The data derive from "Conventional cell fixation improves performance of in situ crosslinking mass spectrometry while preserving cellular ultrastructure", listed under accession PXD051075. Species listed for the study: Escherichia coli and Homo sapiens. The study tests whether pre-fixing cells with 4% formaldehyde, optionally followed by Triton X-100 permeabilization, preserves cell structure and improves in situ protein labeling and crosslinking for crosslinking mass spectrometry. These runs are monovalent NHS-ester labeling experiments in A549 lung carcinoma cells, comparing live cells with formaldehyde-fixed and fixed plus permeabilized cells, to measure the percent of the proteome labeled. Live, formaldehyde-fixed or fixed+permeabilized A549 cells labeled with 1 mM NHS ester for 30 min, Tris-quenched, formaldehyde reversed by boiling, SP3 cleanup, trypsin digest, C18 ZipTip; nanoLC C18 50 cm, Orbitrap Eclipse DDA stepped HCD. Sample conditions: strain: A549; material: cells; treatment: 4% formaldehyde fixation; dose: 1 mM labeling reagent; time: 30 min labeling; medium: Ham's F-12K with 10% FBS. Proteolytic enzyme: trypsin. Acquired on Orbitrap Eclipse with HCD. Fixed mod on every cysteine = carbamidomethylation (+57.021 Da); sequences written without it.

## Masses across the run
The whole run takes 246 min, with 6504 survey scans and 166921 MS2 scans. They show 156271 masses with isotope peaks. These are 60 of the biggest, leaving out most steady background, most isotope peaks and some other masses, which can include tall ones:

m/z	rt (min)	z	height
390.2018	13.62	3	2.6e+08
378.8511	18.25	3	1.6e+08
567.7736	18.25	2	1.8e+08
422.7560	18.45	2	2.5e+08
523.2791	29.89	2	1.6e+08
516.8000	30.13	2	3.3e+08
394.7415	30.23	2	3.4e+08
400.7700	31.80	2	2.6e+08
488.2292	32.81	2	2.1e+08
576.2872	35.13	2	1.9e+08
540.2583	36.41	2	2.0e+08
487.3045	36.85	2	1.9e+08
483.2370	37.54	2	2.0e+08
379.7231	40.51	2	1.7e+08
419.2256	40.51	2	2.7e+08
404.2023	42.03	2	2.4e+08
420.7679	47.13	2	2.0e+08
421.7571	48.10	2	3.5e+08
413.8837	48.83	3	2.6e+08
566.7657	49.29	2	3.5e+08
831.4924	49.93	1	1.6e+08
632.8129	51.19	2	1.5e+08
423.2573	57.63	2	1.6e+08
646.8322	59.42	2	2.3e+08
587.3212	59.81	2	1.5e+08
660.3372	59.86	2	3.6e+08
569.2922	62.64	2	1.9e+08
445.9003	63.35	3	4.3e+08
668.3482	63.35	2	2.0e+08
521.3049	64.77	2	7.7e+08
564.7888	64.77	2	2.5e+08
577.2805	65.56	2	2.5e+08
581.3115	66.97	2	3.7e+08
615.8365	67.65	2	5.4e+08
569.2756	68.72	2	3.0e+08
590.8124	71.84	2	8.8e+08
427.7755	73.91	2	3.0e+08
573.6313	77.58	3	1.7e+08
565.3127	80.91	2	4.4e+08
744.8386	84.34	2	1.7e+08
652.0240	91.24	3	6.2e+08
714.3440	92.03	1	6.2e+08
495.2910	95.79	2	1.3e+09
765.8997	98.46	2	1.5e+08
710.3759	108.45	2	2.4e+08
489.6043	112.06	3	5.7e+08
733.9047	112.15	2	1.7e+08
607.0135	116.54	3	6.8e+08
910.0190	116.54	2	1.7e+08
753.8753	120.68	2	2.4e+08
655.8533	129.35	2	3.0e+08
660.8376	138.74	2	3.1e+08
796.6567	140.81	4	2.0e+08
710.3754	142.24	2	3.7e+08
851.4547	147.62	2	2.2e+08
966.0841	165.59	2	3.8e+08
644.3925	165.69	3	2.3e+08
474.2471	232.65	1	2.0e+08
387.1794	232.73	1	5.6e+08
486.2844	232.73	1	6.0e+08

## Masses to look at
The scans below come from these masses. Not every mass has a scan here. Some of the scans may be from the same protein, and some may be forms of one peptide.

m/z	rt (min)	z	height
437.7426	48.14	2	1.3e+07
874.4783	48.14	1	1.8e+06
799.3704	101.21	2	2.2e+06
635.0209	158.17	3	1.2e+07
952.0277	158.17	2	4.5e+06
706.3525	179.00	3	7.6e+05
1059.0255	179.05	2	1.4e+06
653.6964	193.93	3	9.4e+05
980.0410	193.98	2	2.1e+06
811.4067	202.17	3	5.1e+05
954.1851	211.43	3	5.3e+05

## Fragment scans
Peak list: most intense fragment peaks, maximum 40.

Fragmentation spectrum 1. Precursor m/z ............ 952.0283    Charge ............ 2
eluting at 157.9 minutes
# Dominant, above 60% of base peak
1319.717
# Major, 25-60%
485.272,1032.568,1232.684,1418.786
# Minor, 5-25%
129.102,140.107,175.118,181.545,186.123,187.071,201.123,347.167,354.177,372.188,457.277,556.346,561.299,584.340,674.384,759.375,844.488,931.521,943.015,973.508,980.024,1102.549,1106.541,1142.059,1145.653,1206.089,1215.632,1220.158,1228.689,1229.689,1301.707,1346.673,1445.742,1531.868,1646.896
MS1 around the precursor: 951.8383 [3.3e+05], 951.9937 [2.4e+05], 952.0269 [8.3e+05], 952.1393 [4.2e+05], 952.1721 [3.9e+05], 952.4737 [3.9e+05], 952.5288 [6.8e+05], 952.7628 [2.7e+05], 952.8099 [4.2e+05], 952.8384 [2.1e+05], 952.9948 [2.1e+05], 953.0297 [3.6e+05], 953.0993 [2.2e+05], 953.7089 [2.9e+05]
Shortlist:
1) AGKDLVSSLTSGLLTIGDR	0.99
Interpreted peaks:
| m/z | ion |
|---|---|
| 175.118 | y1 |
| 186.123 | int GK |
| 201.123 | int SL |
| 347.167 | y3 |
| 354.177 | b4-H2O |
| 372.188 | b4 |
| 457.277 | a5 |
| 485.272 | b5 |
| 556.346 | a6 |
| 561.299 | y5 |
| 584.340 | b6 |
| 674.384 | y6 |
| 844.488 | y8 |
| 931.521 | y9 |
| 943.015 | precursor-H2O++ |
| 1032.568 | y10 |
| 1145.653 | y11 |
| 1232.684 | y12 |
| 1301.707 | y13-H2O |
| 1319.717 | y13 |
| 1418.786 | y14 |
| 1531.868 | y15 |
| 1646.896 | y16 |

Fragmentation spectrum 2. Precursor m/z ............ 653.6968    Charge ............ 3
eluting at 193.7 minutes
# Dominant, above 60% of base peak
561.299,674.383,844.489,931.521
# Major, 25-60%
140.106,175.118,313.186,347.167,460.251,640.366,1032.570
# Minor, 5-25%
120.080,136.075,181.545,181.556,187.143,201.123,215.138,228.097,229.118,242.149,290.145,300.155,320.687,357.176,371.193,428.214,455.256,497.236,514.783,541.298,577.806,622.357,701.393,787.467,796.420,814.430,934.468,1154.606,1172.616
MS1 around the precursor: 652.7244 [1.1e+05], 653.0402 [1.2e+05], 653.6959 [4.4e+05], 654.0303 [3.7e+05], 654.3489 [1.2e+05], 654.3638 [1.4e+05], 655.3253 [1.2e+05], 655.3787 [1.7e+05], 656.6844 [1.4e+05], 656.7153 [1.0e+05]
Compared with scan 1, the neutral mass is about 56.03 Da heavier. Recurring here: that scan's y1, y3, y5, y6, y8, y9 and y10. Moved by the same mass: scan 1's b4 to 428.214, b5 to 541.298, b6 to 640.366.
Shortlist:
1) AGK(prop)DLVSSLTSGLLTIGDR	0.85
2) another sequence or form	0.15
Interpreted peaks:
| m/z | ion |
|---|---|
| 175.118 | y1 |
| 187.143 | int LT-CO |
| 201.123 | int SL |
| 215.138 | int LT |
| 229.118 | int DL |
| 242.149 | int GK(prop) |
| 290.145 | y2 |
| 300.155 | int K(prop)D |
| 313.186 | b3 |
| 320.687 | b6++ |
| 347.167 | y3 |
| 357.176 | int GK(prop)D |
| 428.214 | b4 |
| 455.256 | b9-H2O++ |
| 460.251 | y4 |
| 514.783 | b10++ |
| 541.298 | b5 |
| 561.299 | y5 |
| 577.806 | b12-H2O++ |
| 622.357 | b6-H2O |
| 640.366 | b6 |
| 674.383 | y6 |
| 787.467 | y7 |
| 796.420 | b8-H2O |
| 814.430 | b8 |
| 844.489 | y8 |
| 931.521 | y9 |
| 1032.570 | y10 |
| 1154.606 | b12-H2O |
| 1172.616 | b12 |

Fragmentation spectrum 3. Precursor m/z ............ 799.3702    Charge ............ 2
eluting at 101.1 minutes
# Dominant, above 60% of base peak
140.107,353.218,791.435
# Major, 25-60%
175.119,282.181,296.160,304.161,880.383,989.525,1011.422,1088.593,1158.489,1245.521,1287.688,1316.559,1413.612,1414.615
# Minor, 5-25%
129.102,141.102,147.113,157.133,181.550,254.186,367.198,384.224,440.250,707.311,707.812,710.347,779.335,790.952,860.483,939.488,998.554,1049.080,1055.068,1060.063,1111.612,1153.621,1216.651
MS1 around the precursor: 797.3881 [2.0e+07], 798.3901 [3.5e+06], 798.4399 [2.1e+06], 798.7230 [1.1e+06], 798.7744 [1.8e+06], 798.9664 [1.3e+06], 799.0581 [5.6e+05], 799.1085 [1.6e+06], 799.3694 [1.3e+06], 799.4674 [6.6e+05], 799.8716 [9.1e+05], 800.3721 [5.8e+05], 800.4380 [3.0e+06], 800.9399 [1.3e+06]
Shortlist:
1) K(prop)PASFMTSICDER	0.90
Interpreted peaks:
| m/z | ion |
|---|---|
| 157.133 | a1 |
| 175.119 | y1 |
| 254.186 | a2 |
| 282.181 | b2 |
| 304.161 | y2 |
| 353.218 | b3 |
| 440.250 | b4 |
| 707.311 | y12++ |
| 707.812 | y12++ 13C |
| 779.335 | y6 |
| 880.383 | y7 |
| 1011.422 | y8 |
| 1158.489 | y9 |
| 1245.521 | y10 |
| 1316.559 | y11 |
| 1413.612 | y12 |
| 1414.615 | y12 13C |

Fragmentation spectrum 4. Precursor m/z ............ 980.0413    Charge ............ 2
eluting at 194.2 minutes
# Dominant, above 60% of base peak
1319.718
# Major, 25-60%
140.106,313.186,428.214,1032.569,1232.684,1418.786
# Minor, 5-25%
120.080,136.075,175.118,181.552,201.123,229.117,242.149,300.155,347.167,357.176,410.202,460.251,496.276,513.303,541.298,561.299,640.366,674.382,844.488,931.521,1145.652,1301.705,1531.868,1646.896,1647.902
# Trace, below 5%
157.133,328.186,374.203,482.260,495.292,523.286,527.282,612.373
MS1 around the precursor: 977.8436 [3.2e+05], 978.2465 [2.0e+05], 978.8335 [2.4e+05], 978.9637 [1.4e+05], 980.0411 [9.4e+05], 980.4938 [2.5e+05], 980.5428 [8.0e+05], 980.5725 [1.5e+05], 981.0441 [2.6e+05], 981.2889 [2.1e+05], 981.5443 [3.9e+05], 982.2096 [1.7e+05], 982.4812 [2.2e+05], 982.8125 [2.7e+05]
The same neutral mass as scan 2, in a different charge state and at about the same time. Shared peaks include that scan's y1, y3, y4, y5, y6, y8, y9 and y10.
Shortlist:
1) AGK(prop)DLVSSLTSGLLTIGDR	0.90
Interpreted peaks:
| m/z | ion |
|---|---|
| 175.118 | y1 |
| 201.123 | int SL |
| 229.117 | int DL |
| 242.149 | int GK(prop) |
| 300.155 | int K(prop)D |
| 313.186 | b3 |
| 328.186 | int DLV |
| 347.167 | y3 |
| 357.176 | int GK(prop)D |
| 410.202 | b4-H2O |
| 428.214 | b4 |
| 460.251 | y4 |
| 513.303 | a5 |
| 523.286 | b5-H2O |
| 541.298 | b5 |
| 561.299 | y5 |
| 612.373 | a6 |
| 640.366 | b6 |
| 674.382 | y6 |
| 844.488 | y8 |
| 931.521 | y9 |
| 1032.569 | y10 |
| 1145.652 | y11 |
| 1232.684 | y12 |
| 1301.705 | y13-H2O |
| 1319.718 | y13 |
| 1418.786 | y14 |
| 1531.868 | y15 |
| 1646.896 | y16 |
| 1647.902 | y16 13C |

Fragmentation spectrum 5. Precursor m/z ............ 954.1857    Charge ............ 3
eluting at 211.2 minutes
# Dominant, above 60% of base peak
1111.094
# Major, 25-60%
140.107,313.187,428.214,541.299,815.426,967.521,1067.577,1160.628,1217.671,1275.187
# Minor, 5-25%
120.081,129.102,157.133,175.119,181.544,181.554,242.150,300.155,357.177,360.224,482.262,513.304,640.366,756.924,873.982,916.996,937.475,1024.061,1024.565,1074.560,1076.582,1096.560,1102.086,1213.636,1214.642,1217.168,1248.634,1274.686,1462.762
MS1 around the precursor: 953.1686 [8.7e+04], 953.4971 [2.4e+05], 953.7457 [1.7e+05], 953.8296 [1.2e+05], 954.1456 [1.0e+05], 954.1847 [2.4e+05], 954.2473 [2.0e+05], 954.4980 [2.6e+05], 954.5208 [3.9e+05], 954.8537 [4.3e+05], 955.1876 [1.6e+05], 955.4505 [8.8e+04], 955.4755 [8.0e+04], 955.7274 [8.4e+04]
Shortlist:
1) AGK(prop)DLVSSLTSGLLTIGDRFGGALDAAAK	0.40
2) another sequence or form	0.60
Interpreted peaks:
| m/z | ion |
|---|---|
| 120.081 | imm. F |
| 129.102 | y1-H2O |
| 242.150 | int GK(prop) |
| 300.155 | int K(prop)D |
| 313.187 | b3 |
| 357.177 | int GK(prop)D |
| 360.224 | y4 |
| 428.214 | b4 |
| 513.304 | a5 |
| 541.299 | b5 |
| 640.366 | b6 |
| 916.996 | y19++ |
| 967.521 | y20++ |
| 1024.061 | y21++ |
| 1024.565 | y21++ 13C |
| 1067.577 | y22++ |
| 1076.582 | y11 |
| 1102.086 | y23-H2O++ |
| 1111.094 | y23++ |
| 1160.628 | y24++ |
| 1217.168 | y25++ |
| 1217.671 | y25++ 13C |
| 1248.634 | y13 |
| 1274.686 | y26++ |
| 1275.187 | y26++ 13C |
| 1462.762 | y15 |

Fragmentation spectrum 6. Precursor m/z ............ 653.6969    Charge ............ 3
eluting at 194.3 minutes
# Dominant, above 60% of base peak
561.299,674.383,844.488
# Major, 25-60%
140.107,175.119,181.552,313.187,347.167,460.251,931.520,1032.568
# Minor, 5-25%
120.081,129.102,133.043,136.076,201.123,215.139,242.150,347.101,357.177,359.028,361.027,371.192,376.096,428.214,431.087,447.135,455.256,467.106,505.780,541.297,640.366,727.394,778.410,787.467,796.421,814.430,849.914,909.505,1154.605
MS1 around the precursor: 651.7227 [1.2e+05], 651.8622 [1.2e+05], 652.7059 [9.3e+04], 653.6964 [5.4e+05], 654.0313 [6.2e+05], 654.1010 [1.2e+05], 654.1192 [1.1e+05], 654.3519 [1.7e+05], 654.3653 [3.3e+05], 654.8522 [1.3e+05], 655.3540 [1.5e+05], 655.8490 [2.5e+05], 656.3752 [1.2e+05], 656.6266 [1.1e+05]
The same precursor as scan 2. The peaks in common include that scan's y3, y4, y5, y6, y7, y8, y9 and y10.
Shortlist:
1) AGK(prop)DLVSSLTSGLLTIGDR	0.90
Interpreted peaks:
| m/z | ion |
|---|---|
| 175.119 | y1 |
| 201.123 | int SL |
| 215.139 | int LT |
| 242.150 | int GK(prop) |
| 313.187 | b3 |
| 347.167 | y3 |
| 357.177 | int GK(prop)D |
| 428.214 | b4 |
| 455.256 | b9-H2O++ |
| 460.251 | y4 |
| 505.780 | b10-H2O++ |
| 541.297 | b5 |
| 561.299 | y5 |
| 640.366 | b6 |
| 674.383 | y6 |
| 727.394 | b7 |
| 787.467 | y7 |
| 796.421 | b8-H2O |
| 814.430 | b8 |
| 844.488 | y8 |
| 909.505 | b9-H2O |
| 931.520 | y9 |
| 1032.568 | y10 |
| 1154.605 | b12-H2O |

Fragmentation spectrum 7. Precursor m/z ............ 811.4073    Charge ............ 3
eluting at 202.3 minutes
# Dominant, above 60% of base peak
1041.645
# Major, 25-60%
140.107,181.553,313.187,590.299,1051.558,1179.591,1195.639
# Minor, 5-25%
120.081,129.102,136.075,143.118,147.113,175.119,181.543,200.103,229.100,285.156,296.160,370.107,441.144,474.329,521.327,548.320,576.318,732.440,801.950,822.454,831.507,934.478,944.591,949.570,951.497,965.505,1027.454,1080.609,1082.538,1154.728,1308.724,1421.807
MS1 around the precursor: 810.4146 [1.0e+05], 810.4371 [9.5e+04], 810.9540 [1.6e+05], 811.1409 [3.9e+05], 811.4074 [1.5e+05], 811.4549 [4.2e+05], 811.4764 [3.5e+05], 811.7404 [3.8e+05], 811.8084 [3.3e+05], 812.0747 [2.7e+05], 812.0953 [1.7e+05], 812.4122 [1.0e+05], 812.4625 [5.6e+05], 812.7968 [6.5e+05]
Shortlist:
1) MFSK(prop)AFDSGIIPMEFVNK(prop)MK	0.35
2) another sequence or form	0.65
Interpreted peaks:
| m/z | ion |
|---|---|
| 120.081 | imm. F |
| 129.102 | y1-H2O |
| 147.113 | y1 |
| 576.318 | y4 |
| 590.299 | y9++ |
| 822.454 | y6 |
| 934.478 | y7-NH3 |
| 951.497 | y7 |
| 1027.454 | b9 |
| 1082.538 | y8 |
| 1179.591 | y9 |

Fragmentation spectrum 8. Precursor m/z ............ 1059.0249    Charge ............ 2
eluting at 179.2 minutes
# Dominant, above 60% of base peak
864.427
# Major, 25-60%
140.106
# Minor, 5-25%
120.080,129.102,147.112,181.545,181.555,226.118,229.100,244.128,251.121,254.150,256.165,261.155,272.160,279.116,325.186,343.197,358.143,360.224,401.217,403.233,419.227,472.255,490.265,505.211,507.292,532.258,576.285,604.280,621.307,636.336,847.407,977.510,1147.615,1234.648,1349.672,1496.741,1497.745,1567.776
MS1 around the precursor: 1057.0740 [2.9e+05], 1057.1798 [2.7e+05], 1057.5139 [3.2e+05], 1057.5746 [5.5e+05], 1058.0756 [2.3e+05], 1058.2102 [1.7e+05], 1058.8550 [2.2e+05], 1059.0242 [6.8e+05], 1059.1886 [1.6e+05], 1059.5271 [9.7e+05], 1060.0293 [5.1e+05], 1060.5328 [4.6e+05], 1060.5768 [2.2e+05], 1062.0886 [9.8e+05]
Shortlist:
1) MFSK(prop)AFDSGIIPMEFVNK	0.90
Interpreted peaks:
| m/z | ion |
|---|---|
| 120.080 | imm. F |
| 129.102 | y1-H2O |
| 147.112 | y1 |
| 229.100 | int PM |
| 244.128 | y2-NH3 |
| 251.121 | a2 |
| 254.150 | int SK(prop)-H2O |
| 256.165 | int K(prop)A |
| 261.155 | y2 |
| 272.160 | int SK(prop) |
| 279.116 | b2 |
| 343.197 | y3-NH3 |
| 358.143 | int PME |
| 360.224 | y3 |
| 401.217 | int FSK(prop)-H2O |
| 403.233 | int K(prop)AF |
| 419.227 | int FSK(prop) |
| 490.265 | y4-NH3 |
| 505.211 | int PMEF |
| 507.292 | y4 |
| 532.258 | b4-H2O |
| 604.280 | b5-NH3 |
| 621.307 | b5 |
| 636.336 | y5 |
| 847.407 | y7-NH3 |
| 864.427 | y7 |
| 977.510 | y8 |
| 1147.615 | y10 |
| 1234.648 | y11 |
| 1349.672 | y12 |
| 1496.741 | y13 |
| 1497.745 | y13 13C |
| 1567.776 | y14 |

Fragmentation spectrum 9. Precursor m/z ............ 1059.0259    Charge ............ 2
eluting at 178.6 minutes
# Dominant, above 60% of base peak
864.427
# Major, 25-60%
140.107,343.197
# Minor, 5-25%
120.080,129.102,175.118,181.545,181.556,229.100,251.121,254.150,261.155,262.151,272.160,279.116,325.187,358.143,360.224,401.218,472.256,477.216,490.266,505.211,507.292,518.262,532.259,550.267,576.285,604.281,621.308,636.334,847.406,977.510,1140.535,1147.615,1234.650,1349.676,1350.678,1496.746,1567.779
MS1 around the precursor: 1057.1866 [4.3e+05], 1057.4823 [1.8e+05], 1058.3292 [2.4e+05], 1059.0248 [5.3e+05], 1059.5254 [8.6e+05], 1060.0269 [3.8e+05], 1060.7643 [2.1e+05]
Same precursor as scan 8. Recurring here: scan 8's y5, y7, y8, y10, y11, y12, y13 and y14.
Shortlist:
1) MFSK(prop)AFDSGIIPMEFVNK	0.90
Interpreted peaks:
| m/z | ion |
|---|---|
| 120.080 | imm. F |
| 129.102 | y1-H2O |
| 229.100 | int PM |
| 251.121 | a2 |
| 254.150 | int SK(prop)-H2O |
| 261.155 | y2 |
| 272.160 | int SK(prop) |
| 279.116 | b2 |
| 343.197 | y3-NH3 |
| 358.143 | int PME |
| 360.224 | y3 |
| 490.266 | y4-NH3 |
| 505.211 | int PMEF |
| 507.292 | y4 |
| 518.262 | int K(prop)AFD |
| 532.259 | b4-H2O |
| 550.267 | b4 |
| 604.281 | b5-NH3 |
| 621.308 | b5 |
| 636.334 | y5 |
| 847.406 | y7-NH3 |
| 864.427 | y7 |
| 977.510 | y8 |
| 1140.535 | b10 |
| 1147.615 | y10 |
| 1234.650 | y11 |
| 1349.676 | y12 |
| 1350.678 | b12 |
| 1496.746 | y13 |
| 1567.779 | y14 |

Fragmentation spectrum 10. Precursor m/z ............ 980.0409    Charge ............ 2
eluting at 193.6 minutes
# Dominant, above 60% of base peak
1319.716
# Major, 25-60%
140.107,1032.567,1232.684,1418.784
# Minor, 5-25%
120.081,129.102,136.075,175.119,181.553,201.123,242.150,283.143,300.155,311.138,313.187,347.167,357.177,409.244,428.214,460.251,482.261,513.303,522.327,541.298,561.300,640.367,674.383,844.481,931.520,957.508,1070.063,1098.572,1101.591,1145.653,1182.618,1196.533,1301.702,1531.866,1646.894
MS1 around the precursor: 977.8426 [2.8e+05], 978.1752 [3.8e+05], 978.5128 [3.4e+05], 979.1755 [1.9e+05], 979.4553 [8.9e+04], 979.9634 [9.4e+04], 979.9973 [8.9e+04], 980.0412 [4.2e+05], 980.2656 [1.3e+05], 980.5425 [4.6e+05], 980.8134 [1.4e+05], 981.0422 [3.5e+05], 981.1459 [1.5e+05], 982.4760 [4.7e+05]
The same precursor as scan 4. The peaks in common include that scan's y9, y10, y11, y12, y13, y14, y15 and y16.
Shortlist:
1) AGK(prop)DLVSSLTSGLLTIGDR	0.90
Interpreted peaks:
| m/z | ion |
|---|---|
| 175.119 | y1 |
| 201.123 | int SL |
| 242.150 | int GK(prop) |
| 300.155 | int K(prop)D |
| 313.187 | b3 |
| 347.167 | y3 |
| 357.177 | int GK(prop)D |
| 428.214 | b4 |
| 460.251 | y4 |
| 513.303 | a5 |
| 541.298 | b5 |
| 561.300 | y5 |
| 640.367 | b6 |
| 674.383 | y6 |
| 844.481 | y8 |
| 931.520 | y9 |
| 1032.567 | y10 |
| 1098.572 | b11-NH3 |
| 1145.653 | y11 |
| 1232.684 | y12 |
| 1301.702 | y13-H2O |
| 1319.716 | y13 |
| 1418.784 | y14 |
| 1531.866 | y15 |
| 1646.894 | y16 |

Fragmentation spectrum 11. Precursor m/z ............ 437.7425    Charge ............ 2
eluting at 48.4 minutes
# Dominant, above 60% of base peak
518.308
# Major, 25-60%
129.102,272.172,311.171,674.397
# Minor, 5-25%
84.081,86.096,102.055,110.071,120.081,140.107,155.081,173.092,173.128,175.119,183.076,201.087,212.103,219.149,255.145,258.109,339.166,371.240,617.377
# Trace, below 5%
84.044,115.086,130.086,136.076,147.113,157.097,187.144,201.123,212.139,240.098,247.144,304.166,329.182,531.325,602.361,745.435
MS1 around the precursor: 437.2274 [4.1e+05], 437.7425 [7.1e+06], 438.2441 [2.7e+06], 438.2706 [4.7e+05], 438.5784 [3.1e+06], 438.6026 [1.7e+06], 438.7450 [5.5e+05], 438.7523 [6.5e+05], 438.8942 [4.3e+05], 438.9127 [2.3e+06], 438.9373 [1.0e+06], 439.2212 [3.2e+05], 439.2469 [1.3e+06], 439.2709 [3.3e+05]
Shortlist:
1) EAGVFVPR	0.99
Interpreted peaks:
| m/z | ion |
|---|---|
| 84.044 | imm. E-H2O |
| 102.055 | a1 |
| 120.081 | imm. F |
| 129.102 | int GV-CO |
| 157.097 | int GV |
| 173.092 | a2 |
| 175.119 | y1 |
| 183.076 | b2-H2O |
| 201.087 | b2 |
| 219.149 | int VF-CO |
| 240.098 | b3-H2O |
| 247.144 | int VF |
| 255.145 | y2-NH3 |
| 258.109 | b3 |
| 272.172 | y2 |
| 304.166 | int GVF |
| 339.166 | b4-H2O |
| 371.240 | y3 |
| 518.308 | y4 |
| 617.377 | y5 |
| 674.397 | y6 |
| 745.435 | y7 |

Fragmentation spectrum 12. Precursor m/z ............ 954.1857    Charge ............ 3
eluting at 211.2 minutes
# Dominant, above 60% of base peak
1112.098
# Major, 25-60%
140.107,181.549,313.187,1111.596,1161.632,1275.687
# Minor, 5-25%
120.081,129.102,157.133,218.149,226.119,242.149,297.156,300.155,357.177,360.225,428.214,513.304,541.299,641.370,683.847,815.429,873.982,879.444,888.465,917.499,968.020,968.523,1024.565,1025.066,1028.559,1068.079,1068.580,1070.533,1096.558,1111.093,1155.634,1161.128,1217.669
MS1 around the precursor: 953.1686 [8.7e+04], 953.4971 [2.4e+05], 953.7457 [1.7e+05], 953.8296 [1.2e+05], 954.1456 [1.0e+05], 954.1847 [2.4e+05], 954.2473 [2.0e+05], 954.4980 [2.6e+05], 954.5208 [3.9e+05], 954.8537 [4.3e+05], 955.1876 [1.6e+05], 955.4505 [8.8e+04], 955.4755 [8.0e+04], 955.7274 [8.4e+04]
Shortlist:
1) AGK(prop)DLVSSLTSGLLTIGDRFGGALDAAAK	0.40
2) another sequence or form	0.60
Interpreted peaks:
| m/z | ion |
|---|---|
| 120.081 | imm. F |
| 129.102 | y1-H2O |
| 218.149 | y2 |
| 313.187 | b3 |
| 360.225 | y4 |
| 428.214 | b4 |
| 513.304 | a5 |
| 541.299 | b5 |
| 1028.559 | b10 |
| 1111.093 | y23++ |

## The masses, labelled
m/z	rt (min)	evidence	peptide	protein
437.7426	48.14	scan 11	EAGVFVPR	ACLY
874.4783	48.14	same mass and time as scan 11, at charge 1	EAGVFVPR	ACLY
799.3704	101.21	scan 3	K(prop)PASFMTSICDER	ACLY
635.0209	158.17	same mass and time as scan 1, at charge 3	AGKDLVSSLTSGLLTIGDR	ACLY
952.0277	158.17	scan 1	AGKDLVSSLTSGLLTIGDR	ACLY
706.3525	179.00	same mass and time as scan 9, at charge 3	MFSK(prop)AFDSGIIPMEFVNK	ACLY
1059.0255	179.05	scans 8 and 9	MFSK(prop)AFDSGIIPMEFVNK	ACLY
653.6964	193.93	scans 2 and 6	AGK(prop)DLVSSLTSGLLTIGDR	ACLY
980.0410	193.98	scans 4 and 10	AGK(prop)DLVSSLTSGLLTIGDR	ACLY
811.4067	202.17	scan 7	MFSK(prop)AFDSGIIPMEFVNK(prop)MK (only a guess)	ACLY, if the peptide is right
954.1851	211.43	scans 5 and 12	AGK(prop)DLVSSLTSGLLTIGDRFGGALDAAAK (only a guess)	ACLY, if the peptide is right

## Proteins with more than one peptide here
- Scans 1, 2, 3, 4, 6, 8, 9, 10 and 11: 4 peptides of ATP-citrate synthase (ACLY, P53396). These scans cover residues 781-788, 836-848, 916-934 and 945-962 of its 1101 residues. Scans 5, 7 and 12 may belong here too.